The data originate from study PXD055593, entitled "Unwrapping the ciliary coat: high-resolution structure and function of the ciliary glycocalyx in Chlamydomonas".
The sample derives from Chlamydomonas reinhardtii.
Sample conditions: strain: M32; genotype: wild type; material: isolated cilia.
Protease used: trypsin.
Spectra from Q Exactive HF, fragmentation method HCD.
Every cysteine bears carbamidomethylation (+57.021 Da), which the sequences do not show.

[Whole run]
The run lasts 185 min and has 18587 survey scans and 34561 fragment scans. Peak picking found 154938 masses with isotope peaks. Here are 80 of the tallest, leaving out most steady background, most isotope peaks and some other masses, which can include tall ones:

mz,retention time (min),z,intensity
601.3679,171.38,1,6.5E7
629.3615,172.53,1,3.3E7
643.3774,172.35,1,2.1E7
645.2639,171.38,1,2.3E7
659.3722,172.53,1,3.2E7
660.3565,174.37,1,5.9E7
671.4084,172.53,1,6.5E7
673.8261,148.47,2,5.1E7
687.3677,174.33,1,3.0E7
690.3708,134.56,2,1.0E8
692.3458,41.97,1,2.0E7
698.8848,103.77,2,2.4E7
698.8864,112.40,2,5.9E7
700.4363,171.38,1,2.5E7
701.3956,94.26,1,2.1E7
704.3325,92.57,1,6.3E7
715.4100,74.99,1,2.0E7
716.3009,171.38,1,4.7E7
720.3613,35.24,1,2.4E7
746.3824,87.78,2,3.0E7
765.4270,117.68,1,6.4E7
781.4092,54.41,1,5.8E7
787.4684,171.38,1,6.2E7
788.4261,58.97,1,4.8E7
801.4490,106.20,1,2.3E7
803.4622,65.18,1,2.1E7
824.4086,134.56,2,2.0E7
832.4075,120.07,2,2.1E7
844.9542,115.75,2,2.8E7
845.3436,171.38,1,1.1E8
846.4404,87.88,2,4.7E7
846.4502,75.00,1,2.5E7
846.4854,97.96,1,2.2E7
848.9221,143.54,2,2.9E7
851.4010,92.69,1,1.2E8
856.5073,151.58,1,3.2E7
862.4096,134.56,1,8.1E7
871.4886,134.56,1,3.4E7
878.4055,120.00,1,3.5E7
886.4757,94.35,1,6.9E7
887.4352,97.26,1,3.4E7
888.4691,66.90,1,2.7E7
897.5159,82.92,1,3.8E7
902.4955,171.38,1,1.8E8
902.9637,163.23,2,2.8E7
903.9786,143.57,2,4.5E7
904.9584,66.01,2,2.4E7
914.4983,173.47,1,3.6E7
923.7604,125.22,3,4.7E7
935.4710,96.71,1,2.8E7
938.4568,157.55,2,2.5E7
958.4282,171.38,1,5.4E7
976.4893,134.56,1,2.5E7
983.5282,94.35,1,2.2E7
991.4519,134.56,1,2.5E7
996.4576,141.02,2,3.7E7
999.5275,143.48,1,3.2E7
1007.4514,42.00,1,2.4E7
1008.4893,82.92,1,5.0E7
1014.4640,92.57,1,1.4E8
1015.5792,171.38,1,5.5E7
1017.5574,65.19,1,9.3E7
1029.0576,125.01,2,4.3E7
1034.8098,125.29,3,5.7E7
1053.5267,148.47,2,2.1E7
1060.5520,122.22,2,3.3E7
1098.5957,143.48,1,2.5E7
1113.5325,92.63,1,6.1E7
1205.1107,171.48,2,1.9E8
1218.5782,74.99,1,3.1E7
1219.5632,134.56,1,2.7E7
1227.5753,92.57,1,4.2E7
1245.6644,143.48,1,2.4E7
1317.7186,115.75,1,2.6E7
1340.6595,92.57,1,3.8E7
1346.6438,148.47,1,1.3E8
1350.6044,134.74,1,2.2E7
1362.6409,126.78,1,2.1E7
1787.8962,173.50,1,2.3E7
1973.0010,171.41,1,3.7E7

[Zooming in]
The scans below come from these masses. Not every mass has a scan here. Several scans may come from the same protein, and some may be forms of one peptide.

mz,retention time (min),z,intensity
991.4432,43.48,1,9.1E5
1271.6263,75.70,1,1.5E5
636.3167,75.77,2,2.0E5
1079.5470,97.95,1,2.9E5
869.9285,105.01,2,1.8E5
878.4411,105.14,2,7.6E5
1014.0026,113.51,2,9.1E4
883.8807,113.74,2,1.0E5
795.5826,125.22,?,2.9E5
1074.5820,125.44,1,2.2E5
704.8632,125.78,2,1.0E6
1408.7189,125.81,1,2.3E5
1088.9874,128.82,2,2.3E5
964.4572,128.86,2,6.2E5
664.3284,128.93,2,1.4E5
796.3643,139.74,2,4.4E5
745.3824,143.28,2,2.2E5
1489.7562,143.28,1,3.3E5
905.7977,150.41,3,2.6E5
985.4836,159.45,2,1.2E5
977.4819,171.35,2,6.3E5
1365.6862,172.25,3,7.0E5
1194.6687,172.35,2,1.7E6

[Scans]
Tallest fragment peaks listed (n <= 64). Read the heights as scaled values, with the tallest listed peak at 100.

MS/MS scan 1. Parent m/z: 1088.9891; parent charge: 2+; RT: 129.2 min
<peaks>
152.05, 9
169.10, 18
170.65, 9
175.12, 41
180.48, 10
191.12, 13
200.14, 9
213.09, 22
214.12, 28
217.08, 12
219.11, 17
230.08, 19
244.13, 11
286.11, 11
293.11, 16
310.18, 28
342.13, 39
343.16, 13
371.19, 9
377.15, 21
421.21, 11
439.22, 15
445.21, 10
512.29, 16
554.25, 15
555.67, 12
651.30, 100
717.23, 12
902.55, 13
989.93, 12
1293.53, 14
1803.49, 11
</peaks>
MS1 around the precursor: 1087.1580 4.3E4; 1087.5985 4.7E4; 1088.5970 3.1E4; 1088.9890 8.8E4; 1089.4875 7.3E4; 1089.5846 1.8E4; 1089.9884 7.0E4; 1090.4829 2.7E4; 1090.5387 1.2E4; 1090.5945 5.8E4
Peaks accounted for: y2+ +YK at 310.18, y3+ +E at 439.22, y4+ +D at 554.25, y5+ +P at 651.30, b3+ +AAA at 214.12, y3-H2O+ at 421.21, int PDE at 342.13, int NDL at 343.16, int FND at 377.15
Candidate: AAAFNDLYELDTSDPDEYK - 90%
Source protein: Dynein alpha chain, flagellar outer arm (ODA11, Q39610)

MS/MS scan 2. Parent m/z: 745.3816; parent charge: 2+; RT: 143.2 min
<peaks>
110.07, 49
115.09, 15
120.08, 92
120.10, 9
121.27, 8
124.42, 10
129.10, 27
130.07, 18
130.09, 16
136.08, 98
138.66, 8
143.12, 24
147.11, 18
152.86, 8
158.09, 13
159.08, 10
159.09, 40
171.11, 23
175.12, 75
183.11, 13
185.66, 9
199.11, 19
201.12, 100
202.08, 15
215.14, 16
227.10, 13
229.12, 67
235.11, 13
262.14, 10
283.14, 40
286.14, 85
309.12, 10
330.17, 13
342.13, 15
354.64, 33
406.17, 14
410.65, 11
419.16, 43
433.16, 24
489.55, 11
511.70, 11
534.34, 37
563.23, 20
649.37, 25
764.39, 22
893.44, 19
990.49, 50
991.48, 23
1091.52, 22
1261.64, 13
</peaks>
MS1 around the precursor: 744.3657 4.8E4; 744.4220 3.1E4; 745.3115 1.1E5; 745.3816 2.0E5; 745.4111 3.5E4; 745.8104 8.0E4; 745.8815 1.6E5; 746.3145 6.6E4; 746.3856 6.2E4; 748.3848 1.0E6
Peaks accounted for: y1+ +R at 175.12, y4+ +FVL at 534.34, y5+ +D at 649.37, y6+ +D at 764.39, y7+ +E at 893.44, y8+ +P at 990.49, y9+ +T at 1091.52, y11+ +GL at 1261.64, b2+ +DL at 229.12, b3+ +G at 286.14, y1-NH3+ at 158.09, a2+ at 201.12, int LG-CO at 143.12, int LG at 171.11, int TP at 199.11, int LT at 215.14, int PE at 227.10, int PED at 342.13, F immonium at 120.08
Candidate: DLGLTPEDDFVLR - 99%
Source protein: Dynein alpha chain, flagellar outer arm (ODA11, Q39610)

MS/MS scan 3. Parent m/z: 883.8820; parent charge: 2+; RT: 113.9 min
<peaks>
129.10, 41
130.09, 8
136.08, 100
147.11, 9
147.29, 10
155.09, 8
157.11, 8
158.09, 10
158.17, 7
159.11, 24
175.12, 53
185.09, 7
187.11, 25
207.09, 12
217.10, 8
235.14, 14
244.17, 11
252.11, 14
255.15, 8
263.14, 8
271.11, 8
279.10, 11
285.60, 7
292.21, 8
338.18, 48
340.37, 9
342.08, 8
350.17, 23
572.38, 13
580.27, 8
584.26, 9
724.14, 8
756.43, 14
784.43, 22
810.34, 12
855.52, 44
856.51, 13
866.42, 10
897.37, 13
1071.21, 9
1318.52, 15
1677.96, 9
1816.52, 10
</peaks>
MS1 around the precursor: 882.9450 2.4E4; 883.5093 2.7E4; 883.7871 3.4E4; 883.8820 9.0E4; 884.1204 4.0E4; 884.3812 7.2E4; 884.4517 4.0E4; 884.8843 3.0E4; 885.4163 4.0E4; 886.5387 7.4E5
Peaks accounted for: y1+ +R at 175.12, y2+ +Y at 338.18, y6+ at 810.34, y10+ at 1318.52, b2+ +SV at 187.11, b3+ +Y at 350.17, y1-H2O+ at 157.11, y1-NH3+ at 158.09, a2+ at 159.11, int SP at 185.09, int VY-CO at 235.14, int VY at 263.14, int DY at 279.10, Y immonium at 136.08
Candidate: SVYVFNCSPEMDYR - 99%
Source protein: Dynein alpha chain, flagellar outer arm (ODA11, Q39610)

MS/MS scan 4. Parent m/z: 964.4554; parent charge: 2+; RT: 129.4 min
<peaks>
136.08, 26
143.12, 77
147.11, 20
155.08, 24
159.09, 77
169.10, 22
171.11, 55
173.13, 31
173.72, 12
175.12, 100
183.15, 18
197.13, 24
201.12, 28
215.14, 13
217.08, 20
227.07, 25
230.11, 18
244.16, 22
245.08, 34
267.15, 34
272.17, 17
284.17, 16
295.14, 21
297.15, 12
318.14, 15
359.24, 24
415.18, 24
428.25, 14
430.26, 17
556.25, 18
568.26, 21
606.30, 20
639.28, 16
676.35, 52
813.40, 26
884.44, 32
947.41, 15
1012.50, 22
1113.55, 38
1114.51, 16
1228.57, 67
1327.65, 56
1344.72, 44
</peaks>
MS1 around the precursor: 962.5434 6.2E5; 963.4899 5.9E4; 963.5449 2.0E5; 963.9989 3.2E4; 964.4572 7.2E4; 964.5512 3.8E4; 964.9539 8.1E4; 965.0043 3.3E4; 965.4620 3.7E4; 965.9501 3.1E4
Peaks accounted for: y1+ +R at 175.12, y3+ +LA at 359.24, y6+ +GME at 676.35, y7+ +H at 813.40, y8+ +A at 884.44, y9+ +Q at 1012.50, y10+ +T at 1113.55, y11+ +D at 1228.57, y12+ +V at 1327.65, b2+ +GL at 171.11, b4+ +ED at 415.18, a2+ at 143.12, int DT at 217.08, int ED-H2O at 227.07, int TQ at 230.11, int ED at 245.08, W immonium at 159.09
Candidate: GLEDWVDTQAHGMELAR - 99%
Source protein: Dynein alpha chain, flagellar outer arm (ODA11, Q39610)

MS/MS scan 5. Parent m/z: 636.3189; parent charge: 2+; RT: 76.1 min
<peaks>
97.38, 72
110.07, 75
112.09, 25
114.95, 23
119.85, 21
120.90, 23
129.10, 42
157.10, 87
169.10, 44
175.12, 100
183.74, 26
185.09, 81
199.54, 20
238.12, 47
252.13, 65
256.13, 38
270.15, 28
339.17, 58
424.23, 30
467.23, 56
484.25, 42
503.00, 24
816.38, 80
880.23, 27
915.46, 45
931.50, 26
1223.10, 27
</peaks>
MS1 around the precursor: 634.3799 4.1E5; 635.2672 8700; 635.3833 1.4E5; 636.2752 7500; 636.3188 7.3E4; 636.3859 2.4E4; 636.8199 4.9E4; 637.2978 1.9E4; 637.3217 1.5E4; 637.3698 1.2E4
Peaks accounted for: y1+ +R at 175.12, y4+ +PPD at 484.25, y8+ at 816.38, y9+ +V at 915.46, b2+ +SP at 185.09, b3+ +A at 256.13, y4-NH3+ at 467.23, b3-H2O+ at 238.12, b4-H2O+ at 339.17, a2+ at 157.10, int PA at 169.10, int PAT-H2O at 252.13, int PAT at 270.15, R-NH3 immonium at 112.09
Candidate: SPATVSGSTPPDR - 99%
Source protein: Dynein alpha chain, flagellar outer arm (ODA11, Q39610)

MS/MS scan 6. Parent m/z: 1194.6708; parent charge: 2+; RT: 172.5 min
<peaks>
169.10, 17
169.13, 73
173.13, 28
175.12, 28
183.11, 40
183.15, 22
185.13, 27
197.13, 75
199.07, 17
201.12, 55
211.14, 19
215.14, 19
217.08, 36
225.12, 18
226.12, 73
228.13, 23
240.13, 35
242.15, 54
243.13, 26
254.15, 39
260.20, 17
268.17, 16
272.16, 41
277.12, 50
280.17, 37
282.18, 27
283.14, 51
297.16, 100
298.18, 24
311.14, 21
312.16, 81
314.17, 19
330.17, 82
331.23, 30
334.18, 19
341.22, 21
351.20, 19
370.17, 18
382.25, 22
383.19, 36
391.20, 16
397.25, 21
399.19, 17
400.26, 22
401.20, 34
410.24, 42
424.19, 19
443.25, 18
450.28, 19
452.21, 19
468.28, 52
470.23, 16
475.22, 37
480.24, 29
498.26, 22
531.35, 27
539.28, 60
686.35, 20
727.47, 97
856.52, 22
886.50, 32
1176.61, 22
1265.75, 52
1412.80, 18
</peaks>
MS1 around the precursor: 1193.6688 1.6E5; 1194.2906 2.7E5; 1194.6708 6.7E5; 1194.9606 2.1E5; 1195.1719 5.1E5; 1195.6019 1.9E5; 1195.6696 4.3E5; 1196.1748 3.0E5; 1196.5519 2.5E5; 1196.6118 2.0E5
Peaks accounted for: y2+ +IK at 260.20, y3+ +A at 331.23, y5+ +TV at 531.35, y7+ +PV at 727.47, y8+ +E at 856.52, y12+ at 1265.75, y13+ +F at 1412.80, b2+ +LS at 201.12, b3+ +E at 330.17, b4+ +L at 443.25, b2-H2O+ at 183.11, b3-H2O+ at 312.16, a2+ at 173.13, int LAS-H2O at 254.15, int LAS at 272.16, int PVT-H2O at 280.17, int PQA at 297.16, int PVT at 298.18, int ELA at 314.17, int SVF at 334.18, int SELA at 401.20, int PQAI at 410.24, int FEF at 424.19, int PVTVA at 468.28, int PQAIE at 539.28
Candidate: LSELASVFEFPQAIEPVTVAIK - 90%
Source protein: Dynein alpha chain, flagellar outer arm (ODA11, Q39610)

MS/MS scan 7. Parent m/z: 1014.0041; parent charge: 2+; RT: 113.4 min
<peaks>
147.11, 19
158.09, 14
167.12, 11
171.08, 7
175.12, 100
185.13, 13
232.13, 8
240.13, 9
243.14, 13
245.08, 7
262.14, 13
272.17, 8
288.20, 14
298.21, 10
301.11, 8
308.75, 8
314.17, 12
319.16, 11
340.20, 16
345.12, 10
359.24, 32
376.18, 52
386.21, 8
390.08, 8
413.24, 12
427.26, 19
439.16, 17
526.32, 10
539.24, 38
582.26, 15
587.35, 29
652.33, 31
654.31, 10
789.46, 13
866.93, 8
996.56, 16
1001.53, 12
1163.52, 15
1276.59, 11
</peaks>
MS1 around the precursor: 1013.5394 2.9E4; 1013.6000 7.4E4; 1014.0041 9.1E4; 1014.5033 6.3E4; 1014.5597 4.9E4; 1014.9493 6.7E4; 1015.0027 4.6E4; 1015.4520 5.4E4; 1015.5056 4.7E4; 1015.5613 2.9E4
Peaks accounted for: y1+ +K at 147.11, y2+ +D at 262.14, y3+ +G at 319.16, y4+ +G at 376.18, y5+ +Y at 539.24, y6+ +L at 652.33, b11+ at 1163.52, b11++ at 582.26, b12+ +L at 1276.59, b3-NH3+ at 240.13, b4-H2O+ at 340.20, int GNE at 301.11
Candidate: KGATICTMGNELVLYGGDK - 90%
Source protein: Dynein alpha chain, flagellar outer arm (ODA11, Q39610)

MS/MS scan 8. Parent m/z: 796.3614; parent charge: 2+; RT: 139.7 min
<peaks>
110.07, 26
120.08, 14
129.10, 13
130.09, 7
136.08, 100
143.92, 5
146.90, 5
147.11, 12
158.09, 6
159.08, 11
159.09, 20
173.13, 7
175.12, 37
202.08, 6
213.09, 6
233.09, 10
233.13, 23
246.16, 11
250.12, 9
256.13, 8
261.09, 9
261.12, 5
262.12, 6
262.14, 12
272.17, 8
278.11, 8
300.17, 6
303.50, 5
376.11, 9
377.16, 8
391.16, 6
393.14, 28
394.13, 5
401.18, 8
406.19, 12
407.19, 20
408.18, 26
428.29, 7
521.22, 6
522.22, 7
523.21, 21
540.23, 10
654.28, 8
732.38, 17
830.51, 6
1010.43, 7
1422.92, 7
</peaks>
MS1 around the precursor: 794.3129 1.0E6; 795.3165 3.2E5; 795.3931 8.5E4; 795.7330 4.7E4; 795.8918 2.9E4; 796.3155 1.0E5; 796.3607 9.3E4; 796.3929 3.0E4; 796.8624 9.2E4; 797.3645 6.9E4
Peaks accounted for: y1+ +K at 147.11, y2+ +D at 262.14, y3+ +D at 377.16, y4+ +Y at 540.23, y5+ +N at 654.28, b2+ +YN at 278.11, b3+ +D at 393.14, y1-H2O+ at 129.10, y1-NH3+ at 130.09, y4-H2O+ at 522.22, b2-NH3+ at 261.09, b3-NH3+ at 376.11, a2+ at 250.12, int WL at 300.17, int DVW at 401.18, F immonium at 120.08, Y immonium at 136.08, W immonium at 159.09
Candidate: YNDVWLFNYDDK - 99%
Source protein: Dynein alpha chain, flagellar outer arm (ODA11, Q39610)

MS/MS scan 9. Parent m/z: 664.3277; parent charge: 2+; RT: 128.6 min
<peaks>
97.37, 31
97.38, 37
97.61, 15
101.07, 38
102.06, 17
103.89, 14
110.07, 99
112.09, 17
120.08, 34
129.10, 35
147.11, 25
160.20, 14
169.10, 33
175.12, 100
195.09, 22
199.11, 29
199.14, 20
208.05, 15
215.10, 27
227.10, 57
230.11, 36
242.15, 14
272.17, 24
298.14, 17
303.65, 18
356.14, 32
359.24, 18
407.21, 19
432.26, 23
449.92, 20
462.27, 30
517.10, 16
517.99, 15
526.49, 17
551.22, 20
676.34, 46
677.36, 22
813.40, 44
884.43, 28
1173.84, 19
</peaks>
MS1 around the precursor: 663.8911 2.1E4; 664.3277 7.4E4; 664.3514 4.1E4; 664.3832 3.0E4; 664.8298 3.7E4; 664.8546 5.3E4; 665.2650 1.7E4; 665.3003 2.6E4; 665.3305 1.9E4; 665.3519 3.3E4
Against scan 4, the neutral mass is about 600.26 Da lighter. Recurring here: scan 4's y1+, y3+, y6+, y7+ and y8+.
Peaks accounted for: y1+ +R at 175.12, y3+ +LA at 359.24, y6+ +GME at 676.34, y7+ +H at 813.40, y7++ at 407.21, y8+ +A at 884.43, b2+ +VD at 215.10, Q immonium at 101.07, E immonium at 102.06, H immonium at 110.07, R-NH3 immonium at 112.09
Candidate: VDTQAHGMELAR - 99%
Source protein: Dynein alpha chain, flagellar outer arm (ODA11, Q39610)

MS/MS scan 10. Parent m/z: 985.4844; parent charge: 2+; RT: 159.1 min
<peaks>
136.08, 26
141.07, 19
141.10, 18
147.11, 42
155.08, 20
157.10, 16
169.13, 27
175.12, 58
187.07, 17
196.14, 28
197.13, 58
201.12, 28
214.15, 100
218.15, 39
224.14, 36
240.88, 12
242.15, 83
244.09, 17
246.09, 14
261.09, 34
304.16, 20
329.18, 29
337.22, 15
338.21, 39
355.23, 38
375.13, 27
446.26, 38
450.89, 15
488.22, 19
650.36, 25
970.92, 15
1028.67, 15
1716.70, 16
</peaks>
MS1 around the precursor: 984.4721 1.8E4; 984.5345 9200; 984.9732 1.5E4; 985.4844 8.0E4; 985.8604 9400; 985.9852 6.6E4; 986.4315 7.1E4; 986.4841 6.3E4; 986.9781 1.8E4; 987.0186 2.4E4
Peaks accounted for: y1+ +K at 147.11, y2+ +A at 218.15, y4+ +VE at 446.26, b2+ +QL at 242.15, b3+ +I at 355.23, y2-NH3+ at 201.12, y3-H2O+ at 329.18, b2-H2O+ at 224.14, b3-H2O+ at 337.22, b3-NH3+ at 338.21, a2+ at 214.15, int EG at 187.07, int EN at 244.09, int ME at 261.09, int GFV at 304.16, int MEN at 375.13, int IMEN at 488.22
Candidate: QLIMENM(+15.99)LMAEGFVEAK - 45%; else QLIMENMLM(+15.99)AEGFVEAK - 40%
The doubt is over which residue is modified.
Source protein: Dynein alpha chain, flagellar outer arm (ODA11, Q39610)

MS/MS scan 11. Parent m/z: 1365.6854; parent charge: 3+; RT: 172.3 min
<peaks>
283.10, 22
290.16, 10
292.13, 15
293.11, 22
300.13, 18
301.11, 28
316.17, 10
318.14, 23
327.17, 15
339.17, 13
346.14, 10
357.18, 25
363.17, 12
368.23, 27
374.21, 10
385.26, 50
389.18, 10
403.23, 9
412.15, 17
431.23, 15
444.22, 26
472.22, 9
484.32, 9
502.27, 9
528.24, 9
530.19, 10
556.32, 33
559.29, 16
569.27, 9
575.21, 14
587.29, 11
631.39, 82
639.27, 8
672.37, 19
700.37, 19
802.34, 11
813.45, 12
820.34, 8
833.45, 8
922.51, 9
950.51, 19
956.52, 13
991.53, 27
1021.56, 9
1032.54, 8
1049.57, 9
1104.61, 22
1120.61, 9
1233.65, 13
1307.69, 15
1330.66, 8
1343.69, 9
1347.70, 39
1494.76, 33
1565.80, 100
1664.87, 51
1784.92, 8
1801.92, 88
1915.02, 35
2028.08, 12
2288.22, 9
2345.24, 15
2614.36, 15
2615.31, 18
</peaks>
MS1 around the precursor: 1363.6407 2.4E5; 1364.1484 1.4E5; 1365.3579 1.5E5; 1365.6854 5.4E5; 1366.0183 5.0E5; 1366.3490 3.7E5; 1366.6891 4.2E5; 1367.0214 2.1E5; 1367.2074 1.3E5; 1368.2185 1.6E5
Peaks accounted for: y3+ +PIR at 385.26, y4+ +V at 484.32, y5+ +F at 631.39, y7+ +SD at 833.45, y9+ +GT at 991.53, y10+ +L at 1104.61, y11+ +E at 1233.65, y12+ +N at 1347.70, y13+ +F at 1494.76, y14+ +A at 1565.80, y15+ +V at 1664.87, y16+ +H at 1801.92, y17+ +I at 1915.02, y18+ +L at 2028.08, y20+ +PY at 2288.22, y21+ +G at 2345.24, y24+ +PTA at 2614.36, y24++ at 1307.69, b3+ +DLQ at 357.18, b5+ +NG at 528.24, b7+ +Q(+0.98)Y at 820.34, y3-NH3+ at 368.23, y12-NH3+ at 1330.66, y16-NH3+ at 1784.92, b3-H2O+ at 339.17, b6-H2O+ at 639.27, b7-H2O+ at 802.34, int QY at 292.13, int Q(+0.98)Y at 293.11, int QNG at 300.13, int NGQ(+0.98) at 301.11, int GPY at 318.14, int PTAG at 327.17, int QYA at 363.17, int PYL at 374.21, int AGPY at 389.18, int GPYL at 431.23, int PTAGPY at 587.29
Candidate: DLQNGQ(+0.98)YEVQYAAPTAGPYLIHVAFNELGTSDFVPIR - 45%; else DLQNGQYEVQYAAPTAGPYLIHVAFNELGTSDFVPIR as its M+1 isotope - 20%; else DLQN(+0.98)GQYEVQYAAPTAGPYLIHVAFNELGTSDFVPIR - 20%
Deamidation and a 13C precursor both add about 1 Da.
Source protein: Dynein alpha chain, flagellar outer arm (ODA11, Q39610)

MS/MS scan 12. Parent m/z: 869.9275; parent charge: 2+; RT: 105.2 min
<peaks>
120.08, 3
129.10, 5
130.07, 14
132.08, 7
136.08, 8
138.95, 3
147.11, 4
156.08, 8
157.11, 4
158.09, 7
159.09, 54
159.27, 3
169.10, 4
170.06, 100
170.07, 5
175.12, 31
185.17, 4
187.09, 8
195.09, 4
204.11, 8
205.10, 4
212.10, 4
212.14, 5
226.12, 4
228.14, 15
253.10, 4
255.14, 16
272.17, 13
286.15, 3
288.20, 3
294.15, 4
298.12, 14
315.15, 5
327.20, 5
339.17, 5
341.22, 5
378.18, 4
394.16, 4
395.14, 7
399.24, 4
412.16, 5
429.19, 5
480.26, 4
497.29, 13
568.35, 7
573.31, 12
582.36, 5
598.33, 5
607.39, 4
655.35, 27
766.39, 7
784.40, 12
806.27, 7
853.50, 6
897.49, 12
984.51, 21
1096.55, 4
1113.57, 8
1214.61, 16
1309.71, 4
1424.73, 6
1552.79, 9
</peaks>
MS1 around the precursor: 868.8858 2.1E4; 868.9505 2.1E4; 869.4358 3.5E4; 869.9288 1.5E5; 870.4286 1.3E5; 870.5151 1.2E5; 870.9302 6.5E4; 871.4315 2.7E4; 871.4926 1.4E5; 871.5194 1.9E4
Peaks accounted for: y1+ +R at 175.12, y2+ +P at 272.17, y5+ +GPA at 497.29, y6+ +T at 598.33, y7+ +G at 655.35, y8+ +E at 784.40, y9+ +I at 897.49, y10+ +S at 984.51, y11+ +E at 1113.57, y12+ +T at 1214.61, y14+ +N(-17.03)I at 1424.73, y15+ +Q at 1552.79, b2+ +WQ at 315.15, b3+ +N(-17.03) at 412.16, y1-H2O+ at 157.11, y1-NH3+ at 158.09, y2-NH3+ at 255.14, y5-NH3+ at 480.26, y8-H2O+ at 766.39, y11-NH3+ at 1096.55, y13-H2O+ at 1309.71, b2-NH3+ at 298.12, b3-H2O+ at 394.16, b3-NH3+ at 395.14, int PA at 169.10, int GPA at 226.12, int QN(-17.03)I at 339.17, W immonium at 159.09
Candidate: WQN(-17.03)ITESIEGTGPAPR - 75%
Source protein: Dynein alpha chain, flagellar outer arm (ODA11, Q39610), if the peptide is right

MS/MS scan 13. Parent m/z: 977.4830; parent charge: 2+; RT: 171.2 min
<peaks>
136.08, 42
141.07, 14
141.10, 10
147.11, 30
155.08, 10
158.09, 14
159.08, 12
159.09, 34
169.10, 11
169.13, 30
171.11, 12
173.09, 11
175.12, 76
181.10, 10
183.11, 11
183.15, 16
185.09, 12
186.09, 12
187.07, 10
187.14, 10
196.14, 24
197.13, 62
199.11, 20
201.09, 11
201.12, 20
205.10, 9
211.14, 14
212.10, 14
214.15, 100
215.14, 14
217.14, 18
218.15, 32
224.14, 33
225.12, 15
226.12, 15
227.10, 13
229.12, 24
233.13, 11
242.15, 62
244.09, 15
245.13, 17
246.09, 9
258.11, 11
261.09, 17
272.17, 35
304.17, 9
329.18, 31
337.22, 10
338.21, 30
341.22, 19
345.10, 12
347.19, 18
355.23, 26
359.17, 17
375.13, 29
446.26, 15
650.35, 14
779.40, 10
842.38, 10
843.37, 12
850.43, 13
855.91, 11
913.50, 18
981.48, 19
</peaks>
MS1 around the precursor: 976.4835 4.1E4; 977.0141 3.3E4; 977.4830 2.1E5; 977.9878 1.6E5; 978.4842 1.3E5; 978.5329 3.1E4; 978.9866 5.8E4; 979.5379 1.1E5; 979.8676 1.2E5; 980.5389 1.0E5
Peaks accounted for: y1+ +K at 147.11, y2+ +A at 218.15, y3+ +E at 347.19, y4+ +V at 446.26, y6+ +GF at 650.35, y7+ +E at 779.40, y8+ +A at 850.43, y9+ +M at 981.48, b2+ +QL at 242.15, b3+ +I at 355.23, y2-NH3+ at 201.12, y3-H2O+ at 329.18, b2-H2O+ at 224.14, b2-NH3+ at 225.12, b3-H2O+ at 337.22, b3-NH3+ at 338.21, b7-H2O+ at 842.38, b7-NH3+ at 843.37, a2+ at 214.15, int AEG at 258.11, int GFV at 304.17, int NML at 359.17, int MEN at 375.13
Candidate: QLIMENMLMAEGFVEAK - 99%
Source protein: Dynein alpha chain, flagellar outer arm (ODA11, Q39610)

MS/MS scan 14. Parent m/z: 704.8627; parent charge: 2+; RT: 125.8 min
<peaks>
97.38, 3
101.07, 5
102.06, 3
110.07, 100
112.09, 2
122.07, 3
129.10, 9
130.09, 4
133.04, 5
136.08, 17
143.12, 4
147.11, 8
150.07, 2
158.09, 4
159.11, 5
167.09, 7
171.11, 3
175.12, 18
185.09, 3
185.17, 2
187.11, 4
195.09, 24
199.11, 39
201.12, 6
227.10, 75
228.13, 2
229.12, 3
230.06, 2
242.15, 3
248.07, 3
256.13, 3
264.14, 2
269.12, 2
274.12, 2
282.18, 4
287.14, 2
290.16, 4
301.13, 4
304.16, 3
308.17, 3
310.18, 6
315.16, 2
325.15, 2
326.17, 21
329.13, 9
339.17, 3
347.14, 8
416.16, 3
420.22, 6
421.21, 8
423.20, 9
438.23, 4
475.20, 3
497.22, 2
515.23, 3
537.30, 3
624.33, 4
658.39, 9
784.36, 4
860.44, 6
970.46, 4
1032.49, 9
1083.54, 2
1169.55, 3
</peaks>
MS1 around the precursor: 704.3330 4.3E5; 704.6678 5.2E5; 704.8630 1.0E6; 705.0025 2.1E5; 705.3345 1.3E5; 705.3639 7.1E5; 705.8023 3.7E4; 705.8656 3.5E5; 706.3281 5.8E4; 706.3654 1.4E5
Peaks accounted for: y1+ +K at 147.11, y2+ +Y at 310.18, y3+ +Q at 438.23, y4+ +V at 537.30, y5+ +S at 624.33, y6+ +C at 784.36, y8+ +SV at 970.46, y9+ +L at 1083.54, b2+ +PE at 227.10, b3+ +V at 326.17, y1-H2O+ at 129.10, y1-NH3+ at 130.09, y3-H2O+ at 420.22, y3-NH3+ at 421.21, a2+ at 199.11, int SVQ at 315.16, int SVC-H2O at 329.13, int SVC at 347.14, int CSVQ at 475.20, Q immonium at 101.07, E immonium at 102.06, C(cam) immonium at 133.04, Y immonium at 136.08
Candidate: PEVLSVCSVQYK - 99%
Source protein: Dynein alpha chain, flagellar outer arm (ODA11, Q39610)

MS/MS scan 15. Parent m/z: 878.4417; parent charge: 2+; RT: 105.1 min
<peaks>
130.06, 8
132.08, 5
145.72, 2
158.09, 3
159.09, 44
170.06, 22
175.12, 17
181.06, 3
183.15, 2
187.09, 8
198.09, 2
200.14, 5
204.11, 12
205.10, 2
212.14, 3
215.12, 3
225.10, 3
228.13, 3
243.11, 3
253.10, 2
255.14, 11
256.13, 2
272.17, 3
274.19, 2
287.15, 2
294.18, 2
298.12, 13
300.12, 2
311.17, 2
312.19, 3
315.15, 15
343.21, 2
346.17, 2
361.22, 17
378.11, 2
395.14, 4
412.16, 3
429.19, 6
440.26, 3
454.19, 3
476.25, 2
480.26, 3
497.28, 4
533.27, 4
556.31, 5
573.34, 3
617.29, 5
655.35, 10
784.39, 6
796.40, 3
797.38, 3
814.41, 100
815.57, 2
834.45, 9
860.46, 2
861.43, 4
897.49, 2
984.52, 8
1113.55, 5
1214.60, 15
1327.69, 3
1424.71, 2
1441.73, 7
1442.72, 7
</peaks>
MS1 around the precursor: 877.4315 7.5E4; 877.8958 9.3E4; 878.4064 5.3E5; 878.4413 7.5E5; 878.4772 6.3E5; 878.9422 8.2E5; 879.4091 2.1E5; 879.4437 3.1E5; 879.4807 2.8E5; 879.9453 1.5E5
Peaks accounted for: y1+ +R at 175.12, y2+ +P at 272.17, y3+ +A at 343.21, y4+ +P at 440.26, y5+ +G at 497.28, y7+ +GT at 655.35, y8+ +E at 784.39, y9+ +I at 897.49, y10+ +S at 984.52, y11+ +E at 1113.55, y12+ +T at 1214.60, y13+ +I at 1327.69, y14+ +N at 1441.73, b2+ +WQ at 315.15, b3+ +N at 429.19, y1-NH3+ at 158.09, y2-NH3+ at 255.14, y5-NH3+ at 480.26, y14-NH3+ at 1424.71, b2-NH3+ at 298.12, b3-NH3+ at 412.16, a2+ at 287.15, int NI-CO at 200.14, int NI at 228.13, int QN at 243.11, int TGP at 256.13, W immonium at 159.09, y14+ M+1 at 1442.72
Candidate: WQNITESIEGTGPAPR - 99%
Source protein: Dynein alpha chain, flagellar outer arm (ODA11, Q39610)

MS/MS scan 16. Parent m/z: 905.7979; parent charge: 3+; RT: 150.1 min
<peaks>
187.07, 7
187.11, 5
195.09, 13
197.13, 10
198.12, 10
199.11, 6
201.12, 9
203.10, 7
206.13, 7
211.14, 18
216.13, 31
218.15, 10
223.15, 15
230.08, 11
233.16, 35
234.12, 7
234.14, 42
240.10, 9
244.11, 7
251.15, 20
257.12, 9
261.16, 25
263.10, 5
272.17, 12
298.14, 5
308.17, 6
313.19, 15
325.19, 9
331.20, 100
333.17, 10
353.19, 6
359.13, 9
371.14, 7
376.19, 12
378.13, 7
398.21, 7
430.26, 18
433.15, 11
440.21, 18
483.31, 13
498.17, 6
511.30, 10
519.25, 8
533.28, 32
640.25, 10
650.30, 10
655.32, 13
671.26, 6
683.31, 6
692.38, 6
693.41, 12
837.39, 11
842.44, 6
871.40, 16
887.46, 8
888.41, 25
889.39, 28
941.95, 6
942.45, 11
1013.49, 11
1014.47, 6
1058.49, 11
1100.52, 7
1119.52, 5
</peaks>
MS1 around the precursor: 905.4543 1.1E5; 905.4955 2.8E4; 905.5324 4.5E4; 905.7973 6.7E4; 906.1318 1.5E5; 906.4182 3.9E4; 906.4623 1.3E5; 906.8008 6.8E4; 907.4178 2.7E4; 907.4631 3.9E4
Peaks accounted for: y2+ +SK at 234.14, y3+ +P at 331.20, y4+ +V at 430.26, y16++ at 887.46, b2+ +LF at 261.16, b4+ +LH at 511.30, b8+ at 871.40, b9+ +A at 942.45, b10+ +A at 1013.49, b11+ +S at 1100.52, y2-H2O+ at 216.13, y3-H2O+ at 313.19, a2+ at 233.16, a4+ at 483.31, int LHG at 308.17, int PLN at 325.19, int DGW at 359.13, int LFD at 376.19, int PLND at 440.21, int PLNDGW at 683.31
Candidate: LFLHGGMDAASKPLNDGWLFDVPSK - 90%
Source protein: Dynein alpha chain, flagellar outer arm (ODA11, Q39610)

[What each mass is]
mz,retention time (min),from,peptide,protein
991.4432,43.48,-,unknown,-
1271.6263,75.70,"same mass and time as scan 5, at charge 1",SPATVSGSTPPDR,ODA11
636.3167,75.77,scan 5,SPATVSGSTPPDR,ODA11
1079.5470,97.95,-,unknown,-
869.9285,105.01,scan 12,WQN(-17.03)ITESIEGTGPAPR (uncertain),"ODA11, if the peptide is right"
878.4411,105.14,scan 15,WQNITESIEGTGPAPR,ODA11
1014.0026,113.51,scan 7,KGATICTMGNELVLYGGDK,ODA11
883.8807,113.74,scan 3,SVYVFNCSPEMDYR,ODA11
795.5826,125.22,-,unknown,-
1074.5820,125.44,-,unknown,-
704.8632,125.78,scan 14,PEVLSVCSVQYK,ODA11
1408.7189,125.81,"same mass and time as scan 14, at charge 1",PEVLSVCSVQYK,ODA11
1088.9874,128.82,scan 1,AAAFNDLYELDTSDPDEYK,ODA11
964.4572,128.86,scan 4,GLEDWVDTQAHGMELAR,ODA11
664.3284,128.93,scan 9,VDTQAHGMELAR,ODA11
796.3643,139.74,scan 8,YNDVWLFNYDDK,ODA11
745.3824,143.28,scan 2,DLGLTPEDDFVLR,ODA11
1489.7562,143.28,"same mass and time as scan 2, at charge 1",DLGLTPEDDFVLR,ODA11
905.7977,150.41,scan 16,LFLHGGMDAASKPLNDGWLFDVPSK,ODA11
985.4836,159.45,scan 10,QLIMENM(+15.99)LMAEGFVEAK (site uncertain),ODA11
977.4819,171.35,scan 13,QLIMENMLMAEGFVEAK,ODA11
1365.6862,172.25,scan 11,DLQNGQ(+0.98)YEVQYAAPTAGPYLIHVAFNELGTSDFVPIR (uncertain),ODA11
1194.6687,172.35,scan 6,LSELASVFEFPQAIEPVTVAIK,ODA11

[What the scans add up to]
- Scans 1, 2, 3, 4, 5, 6, 7, 8, 9, 10, 11, 13, 14, 15 and 16: 14 peptides of Dynein alpha chain, flagellar outer arm (ODA11, Q39610). These scans cover residues 43-61, 99-110, 165-180, 490-526, 552-570, 586-598, 865-889, 959-975, 1120-1141, 1736-1749, 1775-1786, 1869-1885 and 1989-2001 of its 4499 residues. Scan 12 may belong here too.